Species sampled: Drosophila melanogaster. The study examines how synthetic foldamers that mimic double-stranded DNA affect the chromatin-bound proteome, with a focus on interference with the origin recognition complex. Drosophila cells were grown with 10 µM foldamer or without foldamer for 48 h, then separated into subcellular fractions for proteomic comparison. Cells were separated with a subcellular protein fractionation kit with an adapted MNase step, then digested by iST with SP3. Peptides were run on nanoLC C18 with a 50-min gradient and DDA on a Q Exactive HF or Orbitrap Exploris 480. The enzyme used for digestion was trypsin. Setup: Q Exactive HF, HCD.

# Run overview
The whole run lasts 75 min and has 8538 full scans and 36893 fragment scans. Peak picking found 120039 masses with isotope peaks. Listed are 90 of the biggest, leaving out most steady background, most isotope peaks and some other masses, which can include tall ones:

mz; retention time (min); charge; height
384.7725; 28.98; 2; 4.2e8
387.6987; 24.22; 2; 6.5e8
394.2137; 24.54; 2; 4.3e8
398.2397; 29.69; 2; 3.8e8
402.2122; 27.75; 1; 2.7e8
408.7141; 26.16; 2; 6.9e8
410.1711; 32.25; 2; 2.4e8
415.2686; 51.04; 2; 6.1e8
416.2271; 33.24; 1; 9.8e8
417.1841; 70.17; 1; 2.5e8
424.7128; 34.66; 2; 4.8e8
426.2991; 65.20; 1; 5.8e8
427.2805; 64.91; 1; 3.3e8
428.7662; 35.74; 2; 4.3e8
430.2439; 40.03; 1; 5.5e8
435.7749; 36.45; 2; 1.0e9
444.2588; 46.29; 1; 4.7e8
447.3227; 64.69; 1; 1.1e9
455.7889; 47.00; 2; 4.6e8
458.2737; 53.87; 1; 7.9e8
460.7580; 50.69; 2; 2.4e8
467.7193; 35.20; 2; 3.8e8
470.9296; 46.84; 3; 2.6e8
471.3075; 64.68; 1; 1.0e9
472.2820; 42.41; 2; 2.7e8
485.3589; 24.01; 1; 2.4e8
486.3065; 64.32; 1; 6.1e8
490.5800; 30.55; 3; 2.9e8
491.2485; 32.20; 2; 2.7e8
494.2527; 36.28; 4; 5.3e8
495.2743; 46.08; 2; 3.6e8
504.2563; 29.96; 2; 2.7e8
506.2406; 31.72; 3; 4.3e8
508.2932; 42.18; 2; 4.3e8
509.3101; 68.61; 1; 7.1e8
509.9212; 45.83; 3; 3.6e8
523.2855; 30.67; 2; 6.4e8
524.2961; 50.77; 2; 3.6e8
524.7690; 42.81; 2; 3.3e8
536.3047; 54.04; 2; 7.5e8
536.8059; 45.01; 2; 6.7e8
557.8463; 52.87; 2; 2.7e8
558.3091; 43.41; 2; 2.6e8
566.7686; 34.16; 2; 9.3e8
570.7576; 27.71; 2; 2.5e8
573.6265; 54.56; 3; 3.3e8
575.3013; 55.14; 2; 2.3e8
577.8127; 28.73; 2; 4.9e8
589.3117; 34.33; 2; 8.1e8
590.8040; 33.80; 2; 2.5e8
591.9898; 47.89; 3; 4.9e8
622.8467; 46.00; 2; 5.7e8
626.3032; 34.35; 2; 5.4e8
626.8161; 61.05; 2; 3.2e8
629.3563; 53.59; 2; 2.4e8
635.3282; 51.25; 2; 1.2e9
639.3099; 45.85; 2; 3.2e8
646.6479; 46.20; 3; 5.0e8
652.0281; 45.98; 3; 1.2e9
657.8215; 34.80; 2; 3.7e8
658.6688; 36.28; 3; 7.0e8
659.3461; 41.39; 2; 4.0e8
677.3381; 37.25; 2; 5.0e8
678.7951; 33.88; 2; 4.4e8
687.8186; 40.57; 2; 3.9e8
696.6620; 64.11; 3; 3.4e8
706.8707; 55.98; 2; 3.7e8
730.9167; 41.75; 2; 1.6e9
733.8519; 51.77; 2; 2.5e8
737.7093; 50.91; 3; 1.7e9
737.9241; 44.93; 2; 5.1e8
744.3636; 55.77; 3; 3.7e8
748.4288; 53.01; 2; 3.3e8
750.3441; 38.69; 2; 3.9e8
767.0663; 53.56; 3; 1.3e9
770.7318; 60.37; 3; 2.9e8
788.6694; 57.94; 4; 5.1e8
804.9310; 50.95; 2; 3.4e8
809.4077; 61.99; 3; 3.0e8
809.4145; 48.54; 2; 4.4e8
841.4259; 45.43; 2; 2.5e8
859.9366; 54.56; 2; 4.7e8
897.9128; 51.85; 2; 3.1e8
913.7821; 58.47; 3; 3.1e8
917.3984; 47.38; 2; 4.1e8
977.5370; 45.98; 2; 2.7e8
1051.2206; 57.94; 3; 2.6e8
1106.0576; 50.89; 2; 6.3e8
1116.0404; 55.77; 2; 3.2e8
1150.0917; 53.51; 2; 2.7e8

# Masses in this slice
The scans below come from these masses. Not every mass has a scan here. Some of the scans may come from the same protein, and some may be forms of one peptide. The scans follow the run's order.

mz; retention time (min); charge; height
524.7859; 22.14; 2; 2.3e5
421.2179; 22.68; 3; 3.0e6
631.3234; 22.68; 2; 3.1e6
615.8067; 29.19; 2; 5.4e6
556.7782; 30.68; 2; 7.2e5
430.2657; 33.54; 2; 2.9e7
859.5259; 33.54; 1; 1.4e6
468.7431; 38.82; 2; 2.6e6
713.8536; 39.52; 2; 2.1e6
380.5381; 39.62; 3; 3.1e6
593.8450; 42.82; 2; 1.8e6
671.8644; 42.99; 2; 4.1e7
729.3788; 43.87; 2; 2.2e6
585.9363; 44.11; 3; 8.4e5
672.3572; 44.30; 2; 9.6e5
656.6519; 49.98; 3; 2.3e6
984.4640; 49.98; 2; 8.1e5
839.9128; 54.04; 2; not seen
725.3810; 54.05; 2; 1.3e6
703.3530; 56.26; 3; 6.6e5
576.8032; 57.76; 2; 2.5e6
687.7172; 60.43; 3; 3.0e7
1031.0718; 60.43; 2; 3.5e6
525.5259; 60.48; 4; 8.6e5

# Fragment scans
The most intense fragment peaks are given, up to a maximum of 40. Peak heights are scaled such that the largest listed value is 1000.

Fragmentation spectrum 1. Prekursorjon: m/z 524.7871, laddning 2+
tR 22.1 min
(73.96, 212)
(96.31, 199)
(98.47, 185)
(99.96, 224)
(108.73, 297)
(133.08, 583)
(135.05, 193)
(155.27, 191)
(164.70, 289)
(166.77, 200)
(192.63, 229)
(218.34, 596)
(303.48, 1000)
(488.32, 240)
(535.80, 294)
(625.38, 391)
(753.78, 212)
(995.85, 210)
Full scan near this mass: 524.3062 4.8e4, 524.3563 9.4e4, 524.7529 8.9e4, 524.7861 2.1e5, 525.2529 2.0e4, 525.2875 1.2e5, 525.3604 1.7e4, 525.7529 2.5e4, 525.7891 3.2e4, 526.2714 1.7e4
Fragment ions: y4+ = 488.32; y5+ +H = 625.38
Leading candidate: SQAHHLTVR
Certainty: 70%
Protein: Elongator complex protein 2 (Elp2, Q7K4B3), if the peptide is right

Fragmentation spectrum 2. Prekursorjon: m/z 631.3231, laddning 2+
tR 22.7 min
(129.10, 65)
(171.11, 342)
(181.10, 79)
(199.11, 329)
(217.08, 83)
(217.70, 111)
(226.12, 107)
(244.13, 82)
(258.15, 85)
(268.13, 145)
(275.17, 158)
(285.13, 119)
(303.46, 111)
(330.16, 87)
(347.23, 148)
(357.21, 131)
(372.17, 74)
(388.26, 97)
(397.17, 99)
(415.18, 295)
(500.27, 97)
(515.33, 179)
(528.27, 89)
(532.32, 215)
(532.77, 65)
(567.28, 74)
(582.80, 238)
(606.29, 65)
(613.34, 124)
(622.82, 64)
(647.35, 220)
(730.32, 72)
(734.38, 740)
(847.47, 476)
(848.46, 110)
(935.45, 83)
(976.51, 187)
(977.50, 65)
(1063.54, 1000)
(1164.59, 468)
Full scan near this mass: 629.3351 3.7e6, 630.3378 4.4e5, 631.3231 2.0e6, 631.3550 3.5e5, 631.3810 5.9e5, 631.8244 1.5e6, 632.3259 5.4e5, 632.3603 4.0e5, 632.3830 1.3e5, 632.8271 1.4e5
Fragment ions: y4+ = 532.32; y5+ +D = 647.35; y6+ +S = 734.38; y7+ +L = 847.47; y8+ +E = 976.51; y9+ +S = 1063.54; y10+ +T = 1164.59; y10++ = 582.80; b2+ +PT = 199.11; b4+ +SE = 415.18; b5+ +L = 528.27; b7+ +SD = 730.32; y1-H2O+ = 129.10; b2-H2O+ = 181.10; b3-H2O+ = 268.13; b4-H2O+ = 397.17; a2+ = 171.11; a3+ = 258.15; a5+ = 500.27; precursor-NH3++ = 622.82; int(SE) = 217.08; int(SEL) = 330.16
Leading candidate: PTSELSDTQRK
Certainty: 99%
Protein: Proteasome subunit alpha type-1 (Prosalpha6, P12881)

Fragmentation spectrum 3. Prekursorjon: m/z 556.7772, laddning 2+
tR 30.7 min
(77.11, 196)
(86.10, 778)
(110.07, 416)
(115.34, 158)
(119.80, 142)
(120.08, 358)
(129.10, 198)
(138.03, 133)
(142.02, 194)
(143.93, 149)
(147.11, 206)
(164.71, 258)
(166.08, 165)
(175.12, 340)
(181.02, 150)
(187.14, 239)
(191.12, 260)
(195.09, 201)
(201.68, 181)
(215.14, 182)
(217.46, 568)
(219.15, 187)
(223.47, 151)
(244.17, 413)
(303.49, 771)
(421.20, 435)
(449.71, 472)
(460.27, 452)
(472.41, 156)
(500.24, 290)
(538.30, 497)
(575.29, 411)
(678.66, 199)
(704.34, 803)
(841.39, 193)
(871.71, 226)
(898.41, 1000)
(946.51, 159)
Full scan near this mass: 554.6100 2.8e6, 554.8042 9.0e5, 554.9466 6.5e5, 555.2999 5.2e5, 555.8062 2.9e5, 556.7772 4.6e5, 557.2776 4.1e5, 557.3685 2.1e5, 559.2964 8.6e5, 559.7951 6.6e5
Fragment ions: y1+ +R = 175.12; y3+ +WV = 460.27; y4+ +D = 575.29; y5+ +E = 704.34; y6+ +H = 841.39; y6++ = 421.20; y7+ +G = 898.41; y7++ = 449.71; y8++ +T = 500.24; b2+ +LT = 215.14; a2+ = 187.14; a3+ = 244.17; int(GH) = 195.09; imm(L/I) = 86.10; imm(H) = 110.07
Leading candidate: LTGHEDWVR
Certainty: 99%
Protein: Elongator complex protein 2 (Elp2, Q7K4B3)

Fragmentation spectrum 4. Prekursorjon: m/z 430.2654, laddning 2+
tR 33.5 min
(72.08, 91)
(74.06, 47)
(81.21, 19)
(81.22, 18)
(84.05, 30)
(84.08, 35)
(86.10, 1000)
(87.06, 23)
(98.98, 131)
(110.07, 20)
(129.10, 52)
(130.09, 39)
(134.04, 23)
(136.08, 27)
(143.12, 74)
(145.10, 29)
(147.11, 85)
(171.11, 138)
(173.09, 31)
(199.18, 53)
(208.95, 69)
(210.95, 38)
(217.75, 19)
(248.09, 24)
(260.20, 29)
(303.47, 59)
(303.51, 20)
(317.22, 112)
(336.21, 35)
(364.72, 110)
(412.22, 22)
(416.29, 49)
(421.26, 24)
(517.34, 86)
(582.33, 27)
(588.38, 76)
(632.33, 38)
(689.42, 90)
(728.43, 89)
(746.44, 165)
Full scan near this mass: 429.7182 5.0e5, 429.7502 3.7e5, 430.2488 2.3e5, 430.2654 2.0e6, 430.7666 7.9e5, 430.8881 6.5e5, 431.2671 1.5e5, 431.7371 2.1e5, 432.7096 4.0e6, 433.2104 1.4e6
Fragment ions: y1+ +K = 147.11; y2+ +L = 260.20; y3+ +G = 317.22; y4+ +V = 416.29; y5+ +T = 517.34; y6+ +A = 588.38; y7+ +T = 689.42; y8+ +G = 746.44; b2+ +LG = 171.11; y1-H2O+ = 129.10; y1-NH3+ = 130.09; y7-H2O++ = 336.21; y8-H2O+ = 728.43; y8-H2O++ = 364.72; b7-H2O+ = 582.33; a2+ = 143.12; precursor-H2O++ = 421.26; int(TA-CO) = 145.10; int(TA) = 173.09; imm(V) = 72.08; imm(T) = 74.06; imm(K-NH3) = 84.08; imm(L/I) = 86.10
Leading candidate: LGTATVGLK
Certainty: 99%
Protein: Proteasome subunit alpha type-1 (Prosalpha6, P12881)

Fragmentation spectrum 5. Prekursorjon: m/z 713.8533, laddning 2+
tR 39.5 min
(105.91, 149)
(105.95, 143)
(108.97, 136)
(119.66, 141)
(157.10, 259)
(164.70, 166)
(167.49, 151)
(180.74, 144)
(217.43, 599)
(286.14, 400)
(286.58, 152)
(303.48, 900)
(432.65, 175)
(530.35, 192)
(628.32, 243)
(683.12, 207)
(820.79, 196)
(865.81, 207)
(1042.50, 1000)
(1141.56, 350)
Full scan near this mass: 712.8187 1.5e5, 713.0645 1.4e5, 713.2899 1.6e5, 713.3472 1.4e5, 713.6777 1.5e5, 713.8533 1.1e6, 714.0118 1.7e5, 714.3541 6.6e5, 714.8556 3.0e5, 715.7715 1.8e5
Fragment ions: y6+ = 628.32; y11+ = 1042.50; y12+ +V = 1141.56; b2+ +VG = 157.10; b3+ +E = 286.14
Leading candidate: VGEVGGNSVGFYGGK
Certainty: 90%
Protein: Elongator complex protein 2 (Elp2, Q7K4B3)

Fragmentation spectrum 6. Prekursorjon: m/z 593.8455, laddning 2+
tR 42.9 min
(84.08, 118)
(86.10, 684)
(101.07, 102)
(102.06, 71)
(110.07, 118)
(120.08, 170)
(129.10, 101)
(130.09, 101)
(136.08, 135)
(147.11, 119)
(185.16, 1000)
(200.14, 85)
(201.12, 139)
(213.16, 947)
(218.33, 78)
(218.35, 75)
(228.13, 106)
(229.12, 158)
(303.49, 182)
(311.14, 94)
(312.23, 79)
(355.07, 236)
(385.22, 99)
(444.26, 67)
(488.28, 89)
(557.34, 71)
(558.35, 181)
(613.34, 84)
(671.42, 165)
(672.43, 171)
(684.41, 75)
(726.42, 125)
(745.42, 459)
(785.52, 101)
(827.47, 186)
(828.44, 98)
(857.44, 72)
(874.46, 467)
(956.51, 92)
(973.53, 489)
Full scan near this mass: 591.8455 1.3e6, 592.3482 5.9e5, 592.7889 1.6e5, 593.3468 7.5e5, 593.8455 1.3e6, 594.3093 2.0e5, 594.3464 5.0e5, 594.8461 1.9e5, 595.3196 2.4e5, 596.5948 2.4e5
Fragment ions: y1+ +K = 147.11; y3+ +HT = 385.22; y5+ +VE = 613.34; y6+ +L = 726.42; y7+ +T = 827.47; b2+ +VL = 213.16; y1-H2O+ = 129.10; y1-NH3+ = 130.09; a2+ = 185.16; int(VE-CO) = 201.12; int(VE) = 229.12; imm(K-NH3) = 84.08; imm(L/I) = 86.10; imm(E) = 102.06; imm(H) = 110.07; imm(F) = 120.08
Leading candidate: VLFTLVEHTK
Certainty: 99%
Protein: Elongator complex protein 2 (Elp2, Q7K4B3)

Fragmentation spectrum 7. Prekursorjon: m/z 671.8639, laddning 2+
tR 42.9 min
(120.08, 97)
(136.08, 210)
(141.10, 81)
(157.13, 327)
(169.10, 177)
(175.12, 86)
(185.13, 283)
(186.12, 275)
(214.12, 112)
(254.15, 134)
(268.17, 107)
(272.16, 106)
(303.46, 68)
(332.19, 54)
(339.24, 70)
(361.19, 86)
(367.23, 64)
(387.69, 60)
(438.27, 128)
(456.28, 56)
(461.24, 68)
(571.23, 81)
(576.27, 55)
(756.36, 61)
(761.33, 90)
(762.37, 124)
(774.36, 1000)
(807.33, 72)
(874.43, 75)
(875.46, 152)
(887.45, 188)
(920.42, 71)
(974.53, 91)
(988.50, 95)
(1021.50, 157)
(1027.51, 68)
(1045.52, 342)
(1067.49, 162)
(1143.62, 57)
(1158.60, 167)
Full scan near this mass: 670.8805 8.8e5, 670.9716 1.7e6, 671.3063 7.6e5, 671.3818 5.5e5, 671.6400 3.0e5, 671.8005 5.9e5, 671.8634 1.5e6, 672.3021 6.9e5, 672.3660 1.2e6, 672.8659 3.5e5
Fragment ions: y3+ +QGK = 332.19; y4+ +E = 461.24; y5+ +D = 576.27; y7+ +PT = 774.36; y7++ = 387.69; y8+ +L = 887.45; y9+ +T = 988.50; y10+ +G = 1045.52; y11+ +L = 1158.60; b2+ +AI = 185.13; b5+ +LGT = 456.28; y2-H2O+ = 186.12; y7-H2O+ = 756.36; y10-H2O+ = 1027.51; b5-H2O+ = 438.27; a2+ = 157.13; int(LGT-H2O) = 254.15; int(LGT) = 272.16
Leading candidate: AILGTLPTDEQGK
Certainty: 99%
Protein: Proteasome subunit alpha type-1 (Prosalpha6, P12881)

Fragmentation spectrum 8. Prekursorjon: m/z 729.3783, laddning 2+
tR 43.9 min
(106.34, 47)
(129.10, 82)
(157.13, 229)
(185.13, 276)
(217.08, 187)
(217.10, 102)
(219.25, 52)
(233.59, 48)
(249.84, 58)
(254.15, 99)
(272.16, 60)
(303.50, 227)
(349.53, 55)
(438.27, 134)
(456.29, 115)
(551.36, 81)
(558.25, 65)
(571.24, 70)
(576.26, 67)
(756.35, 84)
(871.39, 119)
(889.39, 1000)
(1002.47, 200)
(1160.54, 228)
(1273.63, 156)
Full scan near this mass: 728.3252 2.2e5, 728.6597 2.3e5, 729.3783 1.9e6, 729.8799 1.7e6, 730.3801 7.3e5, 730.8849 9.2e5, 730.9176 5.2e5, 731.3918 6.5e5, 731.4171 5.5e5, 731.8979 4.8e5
Relative to scan 7, this peptide measures about 115.03 Da heavier. The peaks in common include that scan's b2+ and b5+. Shifted by that mass: that scan's y4+ to 576.26 (y5+ here), y7+ to 889.39 (y8+ here), y8+ to 1002.47 (y9+ here), y10+ to 1160.54 (y11+ here), y11+ to 1273.63 (y12+ here).
Fragment ions: y5+ = 576.26; y8+ +PTD = 889.39; y9+ +L = 1002.47; y11+ +GT = 1160.54; y12+ +L = 1273.63; b2+ +AI = 185.13; b5+ +LGT = 456.29; y5-H2O+ = 558.25; y8-H2O+ = 871.39; b5-H2O+ = 438.27; b6-H2O+ = 551.36; a2+ = 157.13; int(TD) = 217.08; int(LGT-H2O) = 254.15; int(LGT) = 272.16; int(PTDEQ) = 571.24
Leading candidate: AILGTLPTDEQGKD
Certainty: 90%
Protein: Proteasome subunit alpha type-1 (Prosalpha6, P12881)

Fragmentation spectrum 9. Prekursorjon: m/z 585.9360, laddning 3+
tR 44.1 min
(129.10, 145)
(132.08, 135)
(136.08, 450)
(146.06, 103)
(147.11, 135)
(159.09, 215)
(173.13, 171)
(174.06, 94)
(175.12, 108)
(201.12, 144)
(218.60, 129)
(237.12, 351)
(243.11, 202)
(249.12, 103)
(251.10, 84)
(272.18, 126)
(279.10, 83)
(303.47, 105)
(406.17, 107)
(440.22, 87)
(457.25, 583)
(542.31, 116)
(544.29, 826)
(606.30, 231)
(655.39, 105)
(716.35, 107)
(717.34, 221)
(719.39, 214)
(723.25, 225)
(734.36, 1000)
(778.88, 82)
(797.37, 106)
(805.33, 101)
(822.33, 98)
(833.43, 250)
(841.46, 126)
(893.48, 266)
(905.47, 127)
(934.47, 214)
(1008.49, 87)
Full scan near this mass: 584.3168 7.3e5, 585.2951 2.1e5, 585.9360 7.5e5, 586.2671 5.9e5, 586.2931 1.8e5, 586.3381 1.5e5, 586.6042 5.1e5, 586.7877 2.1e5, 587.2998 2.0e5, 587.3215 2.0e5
Fragment ions: y1+ +R = 175.12; y4+ +PQG = 457.25; y5+ +S = 544.29; y6+ +W(+3.99) = 734.36; y7+ +V = 833.43; y8+ +T = 934.47; b2+ +NQ = 243.11; b3+ +Y = 406.17; b6+ +DSD = 723.25; b7+ +V = 822.33; y4-NH3+ = 440.22; y6-H2O+ = 716.35; y6-NH3+ = 717.34; int(VT-CO) = 173.13; int(VT) = 201.12; int(YD-CO) = 251.10; int(YD) = 279.10; imm(Y) = 136.08; imm(W) = 159.09
Leading candidate: NQYDSDVTVW(+3.99)SPQGR
Certainty: 90%
Protein: Proteasome subunit alpha type-1 (Prosalpha6, P12881)

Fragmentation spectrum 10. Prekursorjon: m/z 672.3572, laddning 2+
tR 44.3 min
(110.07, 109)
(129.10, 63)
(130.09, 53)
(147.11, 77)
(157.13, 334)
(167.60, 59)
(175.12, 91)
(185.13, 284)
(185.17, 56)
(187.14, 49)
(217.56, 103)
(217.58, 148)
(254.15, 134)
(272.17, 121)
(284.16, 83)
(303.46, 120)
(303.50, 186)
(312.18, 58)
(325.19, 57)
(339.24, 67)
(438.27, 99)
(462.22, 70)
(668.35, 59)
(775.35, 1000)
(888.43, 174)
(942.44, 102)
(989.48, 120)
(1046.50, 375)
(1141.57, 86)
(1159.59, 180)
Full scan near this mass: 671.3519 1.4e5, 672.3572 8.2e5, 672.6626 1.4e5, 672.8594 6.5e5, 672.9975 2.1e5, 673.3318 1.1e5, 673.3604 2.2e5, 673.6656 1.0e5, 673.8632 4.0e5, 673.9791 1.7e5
Relative to scan 7, the neutral mass is about 0.99 Da heavier. Shared peaks include scan 7's b2+. Moved by the same mass: that scan's y4+ to 462.22, y7+ to 775.35, y8+ to 888.43, y9+ to 989.48, y10+ to 1046.50.
Fragment ions: y1+ +K = 147.11; y4+ +EQ(+0.98)G = 462.22; y7+ +PTD = 775.35; y8+ +L = 888.43; y9+ +T = 989.48; y10+ +G = 1046.50; y11+ +L = 1159.59; b2+ +AI = 185.13; y1-H2O+ = 129.10; y1-NH3+ = 130.09; y11-H2O+ = 1141.57; b5-H2O+ = 438.27; a2+ = 157.13
Leading candidate: AILGTLPTDEQ(+0.98)GK
Certainty: 95%
Protein: Proteasome subunit alpha type-1 (Prosalpha6, P12881)

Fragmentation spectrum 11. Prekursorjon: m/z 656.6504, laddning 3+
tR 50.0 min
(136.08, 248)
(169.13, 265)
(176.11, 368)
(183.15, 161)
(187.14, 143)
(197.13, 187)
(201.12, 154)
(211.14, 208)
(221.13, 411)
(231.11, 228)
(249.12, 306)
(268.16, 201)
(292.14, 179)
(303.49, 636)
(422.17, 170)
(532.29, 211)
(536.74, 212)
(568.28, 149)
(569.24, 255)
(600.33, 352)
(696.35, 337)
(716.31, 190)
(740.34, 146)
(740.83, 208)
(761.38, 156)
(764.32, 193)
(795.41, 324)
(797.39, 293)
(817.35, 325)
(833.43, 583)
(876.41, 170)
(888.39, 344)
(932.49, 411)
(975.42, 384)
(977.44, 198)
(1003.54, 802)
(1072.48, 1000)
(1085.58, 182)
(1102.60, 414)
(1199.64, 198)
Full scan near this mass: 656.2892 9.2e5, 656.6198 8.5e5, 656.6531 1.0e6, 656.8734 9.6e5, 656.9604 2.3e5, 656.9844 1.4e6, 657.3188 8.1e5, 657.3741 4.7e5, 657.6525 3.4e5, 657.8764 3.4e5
Fragment ions: y3+ +NC[+58.0055]K = 422.17; y4+ +F = 569.24; y5+ +F = 716.31; y6+ +T = 817.35; y7+ +A = 888.39; y8+ +S = 975.42; y9+ +P = 1072.48; y9++ = 536.74; b3+ +GPH = 292.14; b5+ +IY = 568.28; b6+ +Q = 696.35; b7+ +V = 795.41; imm(Y) = 136.08
Leading candidate: GPHIYQVTPSATFFNC[+58.0055]K
Certainty: 90%
Protein: Proteasome subunit alpha type-1 (Prosalpha6, P12881)

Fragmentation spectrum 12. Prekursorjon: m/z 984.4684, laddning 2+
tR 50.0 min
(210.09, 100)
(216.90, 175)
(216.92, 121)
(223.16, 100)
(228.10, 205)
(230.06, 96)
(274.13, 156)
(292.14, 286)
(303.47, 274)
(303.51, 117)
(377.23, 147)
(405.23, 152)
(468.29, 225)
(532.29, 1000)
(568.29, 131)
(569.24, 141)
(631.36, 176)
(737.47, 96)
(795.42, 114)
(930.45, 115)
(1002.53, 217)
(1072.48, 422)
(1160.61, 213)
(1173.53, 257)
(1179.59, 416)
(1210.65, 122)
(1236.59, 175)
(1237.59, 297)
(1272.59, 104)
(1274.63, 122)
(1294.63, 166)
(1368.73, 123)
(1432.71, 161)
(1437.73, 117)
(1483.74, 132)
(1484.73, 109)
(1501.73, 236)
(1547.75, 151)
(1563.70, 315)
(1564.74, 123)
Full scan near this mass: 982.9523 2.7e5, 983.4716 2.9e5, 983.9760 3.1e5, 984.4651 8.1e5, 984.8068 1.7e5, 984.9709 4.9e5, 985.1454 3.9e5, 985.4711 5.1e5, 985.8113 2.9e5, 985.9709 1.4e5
The same neutral mass as scan 11, in a different charge state and at about the same time. The peaks in common include scan 11's b3+, b5+, b7+, y4+ and y9+.
Fragment ions: y4+ = 569.24; y9+ = 1072.48; y10+ +T = 1173.53; y11+ +V = 1272.59; y13+ +YQ = 1563.70; b3+ +GPH = 292.14; b4+ +I = 405.23; b5+ +Y = 568.29; b7+ +QV = 795.42; b3-H2O+ = 274.13; a4+ = 377.23
Leading candidate: GPHIYQVTPSATFFNC[+58.0055]K
Certainty: 90%
Protein: Proteasome subunit alpha type-1 (Prosalpha6, P12881)

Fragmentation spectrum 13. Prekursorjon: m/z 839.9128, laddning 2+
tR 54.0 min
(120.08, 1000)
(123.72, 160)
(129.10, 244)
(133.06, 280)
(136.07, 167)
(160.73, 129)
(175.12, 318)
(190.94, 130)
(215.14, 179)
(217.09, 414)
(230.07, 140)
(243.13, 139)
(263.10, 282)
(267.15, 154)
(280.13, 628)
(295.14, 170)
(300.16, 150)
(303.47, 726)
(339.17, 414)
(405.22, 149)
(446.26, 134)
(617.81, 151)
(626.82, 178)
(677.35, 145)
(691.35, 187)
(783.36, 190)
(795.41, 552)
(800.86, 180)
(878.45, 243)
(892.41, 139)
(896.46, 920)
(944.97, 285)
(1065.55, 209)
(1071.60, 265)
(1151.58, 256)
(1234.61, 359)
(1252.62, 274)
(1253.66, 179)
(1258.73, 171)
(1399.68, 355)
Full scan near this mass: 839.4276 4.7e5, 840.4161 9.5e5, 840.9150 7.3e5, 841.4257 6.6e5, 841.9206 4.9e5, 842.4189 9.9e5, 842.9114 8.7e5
Compared with scan 12, the neutral mass is about 289.11 Da lighter. The peaks in common include that scan's b4+ and b7+. Moved by the same mass: scan 12's y4+ to 280.13 (y2+ here), y9+ to 783.36 (y7+ here).
Fragment ions: y1+ +N = 133.06; y2+ +F = 280.13; y7+ = 783.36; b4+ = 405.22; b7+ +YQV = 795.41; b8+ +T = 896.46; b11+ +PSA = 1151.58; b12+ +T = 1252.62; b12++ = 626.82; y2-NH3+ = 263.10; b8-H2O+ = 878.45; b12-H2O+ = 1234.61; b12-H2O++ = 617.81; b13-H2O++ = 691.35; int(FF-CO) = 267.15; int(FF) = 295.14; imm(F) = 120.08; imm(Y) = 136.07
Leading candidate: GPHIYQVTPSATFFN
Certainty: 99%
Protein: Proteasome subunit alpha type-1 (Prosalpha6, P12881)

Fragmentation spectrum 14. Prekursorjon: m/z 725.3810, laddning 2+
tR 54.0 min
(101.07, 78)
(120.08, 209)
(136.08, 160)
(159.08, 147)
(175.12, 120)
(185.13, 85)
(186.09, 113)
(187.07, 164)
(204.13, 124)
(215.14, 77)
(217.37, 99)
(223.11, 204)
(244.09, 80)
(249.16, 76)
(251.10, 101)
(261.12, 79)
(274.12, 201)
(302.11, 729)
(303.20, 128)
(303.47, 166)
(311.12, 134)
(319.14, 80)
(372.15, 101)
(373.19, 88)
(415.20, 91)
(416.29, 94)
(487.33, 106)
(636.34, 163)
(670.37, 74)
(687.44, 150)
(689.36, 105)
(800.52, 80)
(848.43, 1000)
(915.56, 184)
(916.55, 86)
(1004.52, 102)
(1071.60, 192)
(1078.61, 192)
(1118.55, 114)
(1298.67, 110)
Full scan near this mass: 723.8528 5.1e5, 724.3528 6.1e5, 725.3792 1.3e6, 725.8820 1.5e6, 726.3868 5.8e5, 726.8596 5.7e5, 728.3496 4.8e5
Fragment ions: y2+ +GK = 204.13; y3+ +V = 303.20; y4+ +I = 416.29; y5+ +A = 487.33; y7+ +TV = 687.44; y8+ +I = 800.52; y10+ +YD = 1078.61; b2+ +DA = 187.07; b3+ +G = 244.09; b4+ +Q = 372.15; a2+ = 159.08; imm(Q) = 101.07; imm(Y) = 136.08
Leading candidate: DAGQYDITVAIVGK
Certainty: 99%
Protein: Proteasome subunit alpha type-1 (Prosalpha6, P12881)

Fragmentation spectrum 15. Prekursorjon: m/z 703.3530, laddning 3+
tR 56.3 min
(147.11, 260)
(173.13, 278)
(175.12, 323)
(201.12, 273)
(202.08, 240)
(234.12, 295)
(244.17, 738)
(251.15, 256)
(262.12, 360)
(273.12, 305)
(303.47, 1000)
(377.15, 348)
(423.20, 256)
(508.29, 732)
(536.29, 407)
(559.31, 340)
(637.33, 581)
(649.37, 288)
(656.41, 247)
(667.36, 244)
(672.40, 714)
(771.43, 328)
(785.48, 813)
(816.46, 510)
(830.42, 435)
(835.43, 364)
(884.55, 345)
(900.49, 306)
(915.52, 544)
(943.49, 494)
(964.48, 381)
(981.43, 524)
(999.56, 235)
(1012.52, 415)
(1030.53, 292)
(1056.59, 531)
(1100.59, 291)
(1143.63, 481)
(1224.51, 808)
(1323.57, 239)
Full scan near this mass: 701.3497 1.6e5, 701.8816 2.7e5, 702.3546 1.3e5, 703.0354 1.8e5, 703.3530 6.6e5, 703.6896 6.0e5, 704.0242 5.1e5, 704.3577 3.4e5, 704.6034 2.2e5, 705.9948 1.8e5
Fragment ions: y1+ +K = 147.11; y2+ +P = 244.17; y5+ +DSL = 559.31; y6+ +L = 672.40; y7+ +L = 785.48; y8+ +V = 884.55; y9+ +D = 999.56; y10+ +G = 1056.59; b2+ +HI = 251.15; b5+ +SGI = 508.29; b6+ +E = 637.33; b9+ +NDD = 981.43; b12+ +AGD = 1224.51; b13+ +V = 1323.57; int(IS-CO) = 173.13; int(IS) = 201.12
Leading candidate: HISGIENDDAGDVLLDSLPK
Certainty: 99%
Protein: Elongator complex protein 2 (Elp2, Q7K4B3)

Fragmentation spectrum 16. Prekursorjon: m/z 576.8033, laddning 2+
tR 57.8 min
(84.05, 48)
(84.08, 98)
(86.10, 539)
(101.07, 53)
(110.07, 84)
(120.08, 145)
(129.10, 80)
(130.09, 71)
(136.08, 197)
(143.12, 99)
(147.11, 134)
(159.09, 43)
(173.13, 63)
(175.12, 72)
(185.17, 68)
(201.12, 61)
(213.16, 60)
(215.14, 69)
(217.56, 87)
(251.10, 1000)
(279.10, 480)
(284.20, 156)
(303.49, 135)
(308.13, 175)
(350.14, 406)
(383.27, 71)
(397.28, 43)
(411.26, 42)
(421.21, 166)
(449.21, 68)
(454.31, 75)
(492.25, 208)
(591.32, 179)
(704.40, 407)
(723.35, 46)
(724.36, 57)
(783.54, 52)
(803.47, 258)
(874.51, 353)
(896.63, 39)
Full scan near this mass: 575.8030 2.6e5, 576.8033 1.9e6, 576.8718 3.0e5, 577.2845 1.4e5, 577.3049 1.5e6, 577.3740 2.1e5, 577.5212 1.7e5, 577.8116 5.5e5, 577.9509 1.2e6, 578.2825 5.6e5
Fragment ions: y1+ +K = 147.11; y2+ +C[+58.0055] = 308.13; y3+ +L = 421.21; y4+ +A = 492.25; y5+ +V = 591.32; y6+ +L = 704.40; y7+ +V = 803.47; y8+ +A = 874.51; b2+ +DY = 279.10; b3+ +A = 350.14; b4+ +V = 449.21; y1-H2O+ = 129.10; y1-NH3+ = 130.09; a2+ = 251.10; int(VL-CO) = 185.17; int(VL) = 213.16; int(AVL) = 284.20; int(AVLV) = 383.27; int(LVAL) = 397.28; imm(K-NH3) = 84.08; imm(L/I) = 86.10; imm(Y) = 136.08
Leading candidate: DYAVLVALC[+58.0055]K
Certainty: 90%
Protein: Proteasome subunit alpha type-1 (Prosalpha6, P12881)

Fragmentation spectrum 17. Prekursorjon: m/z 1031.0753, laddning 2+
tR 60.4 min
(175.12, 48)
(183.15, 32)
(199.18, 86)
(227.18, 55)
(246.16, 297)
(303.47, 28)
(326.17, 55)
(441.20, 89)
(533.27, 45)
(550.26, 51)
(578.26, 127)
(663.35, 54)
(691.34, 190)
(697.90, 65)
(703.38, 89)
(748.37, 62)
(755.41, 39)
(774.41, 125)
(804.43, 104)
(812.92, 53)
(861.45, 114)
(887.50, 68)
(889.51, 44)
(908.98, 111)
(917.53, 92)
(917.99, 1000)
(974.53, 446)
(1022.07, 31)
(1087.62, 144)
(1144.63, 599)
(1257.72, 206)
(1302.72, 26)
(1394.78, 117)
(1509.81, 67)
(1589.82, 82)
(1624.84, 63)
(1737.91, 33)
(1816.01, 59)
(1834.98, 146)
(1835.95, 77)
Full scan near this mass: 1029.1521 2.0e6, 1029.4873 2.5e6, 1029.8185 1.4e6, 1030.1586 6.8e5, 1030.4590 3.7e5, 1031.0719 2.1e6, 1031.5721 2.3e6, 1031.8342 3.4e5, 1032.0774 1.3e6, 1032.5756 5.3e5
Fragment ions: y1+ +R = 175.12; y2+ +A = 246.16; y5+ +TAD = 533.27; y7+ +GL = 703.38; y8+ +A = 774.41; y9+ +I = 887.50; y12+ +GIS = 1144.63; y13+ +L = 1257.72; y14+ +H = 1394.78; y14++ = 697.90; y15+ +D = 1509.81; y15++ = 755.41; y16+ +D = 1624.84; y16++ = 812.92; y17+ +I = 1737.91; y18+ +P = 1834.98; y18++ = 917.99; b2+ +II = 227.18; b7+ = 804.43; b9+ +LG = 974.53; b10+ +I = 1087.62; b18+ = 1816.01; y18-H2O++ = 908.98; a2+ = 199.18; precursor-H2O++ = 1022.07; int(PID) = 326.17; int(PIDD) = 441.20; int(PIDDH) = 578.26; int(PIDDHL) = 691.34
Leading candidate: IIPIDDHLGISIAGLTADAR
Certainty: 99%
Protein: Proteasome subunit alpha type-1 (Prosalpha6, P12881)

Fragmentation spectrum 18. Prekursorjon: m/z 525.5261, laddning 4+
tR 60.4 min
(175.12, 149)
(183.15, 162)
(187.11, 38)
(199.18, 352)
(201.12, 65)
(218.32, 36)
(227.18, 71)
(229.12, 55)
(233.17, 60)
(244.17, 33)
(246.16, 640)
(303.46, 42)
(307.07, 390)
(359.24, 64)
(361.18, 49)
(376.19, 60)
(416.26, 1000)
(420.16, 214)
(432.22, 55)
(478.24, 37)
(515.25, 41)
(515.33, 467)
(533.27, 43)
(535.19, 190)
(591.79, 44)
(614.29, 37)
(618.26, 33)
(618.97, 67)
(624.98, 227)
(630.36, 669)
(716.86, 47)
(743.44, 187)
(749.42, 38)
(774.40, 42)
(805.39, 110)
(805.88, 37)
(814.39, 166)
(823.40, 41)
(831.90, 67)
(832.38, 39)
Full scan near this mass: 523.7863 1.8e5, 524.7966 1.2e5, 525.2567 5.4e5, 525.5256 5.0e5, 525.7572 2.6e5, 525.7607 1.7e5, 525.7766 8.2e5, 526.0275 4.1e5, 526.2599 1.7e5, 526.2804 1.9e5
Fragment ions: nothing assigned
Leading candidate: unknown

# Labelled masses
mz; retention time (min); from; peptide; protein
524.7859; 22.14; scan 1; SQAHHLTVR (uncertain); Elp2, if the peptide is right
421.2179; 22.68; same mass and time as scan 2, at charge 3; PTSELSDTQRK; Prosalpha6
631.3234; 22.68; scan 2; PTSELSDTQRK; Prosalpha6
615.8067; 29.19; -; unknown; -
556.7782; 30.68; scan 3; LTGHEDWVR; Elp2
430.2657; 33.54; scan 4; LGTATVGLK; Prosalpha6
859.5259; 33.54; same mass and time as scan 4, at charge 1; LGTATVGLK; Prosalpha6
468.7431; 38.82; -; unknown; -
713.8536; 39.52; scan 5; VGEVGGNSVGFYGGK; Elp2
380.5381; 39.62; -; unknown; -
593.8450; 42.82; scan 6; VLFTLVEHTK; Elp2
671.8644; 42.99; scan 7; AILGTLPTDEQGK; Prosalpha6
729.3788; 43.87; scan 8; AILGTLPTDEQGKD; Prosalpha6
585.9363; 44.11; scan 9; NQYDSDVTVW(+3.99)SPQGR; Prosalpha6
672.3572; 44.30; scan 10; AILGTLPTDEQ(+0.98)GK; Prosalpha6
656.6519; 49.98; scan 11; GPHIYQVTPSATFFNC[+58.0055]K; Prosalpha6
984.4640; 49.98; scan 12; GPHIYQVTPSATFFNC[+58.0055]K; Prosalpha6
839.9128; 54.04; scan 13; GPHIYQVTPSATFFN; Prosalpha6
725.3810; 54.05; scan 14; DAGQYDITVAIVGK; Prosalpha6
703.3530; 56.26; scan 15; HISGIENDDAGDVLLDSLPK; Elp2
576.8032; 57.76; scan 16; DYAVLVALC[+58.0055]K; Prosalpha6
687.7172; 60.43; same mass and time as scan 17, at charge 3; IIPIDDHLGISIAGLTADAR; Prosalpha6
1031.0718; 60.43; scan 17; IIPIDDHLGISIAGLTADAR; Prosalpha6
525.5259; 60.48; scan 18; unknown; -

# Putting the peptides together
- Scans 2, 4, 7, 8, 9, 10, 11, 12, 13, 14, 16 and 17: 10 peptides of Proteasome subunit alpha type-1 (Prosalpha6, P12881). These scans cover residues 4-18, 31-39, 42-82, 141-157 and 194-220 of its 279 residues.
- Scans 3, 5, 6 and 15: 4 peptides of Elongator complex protein 2 (Elp2, Q7K4B3). These scans cover residues 49-58, 201-209, 332-346 and 473-492 of its 794 residues. Scan 1 may belong here too.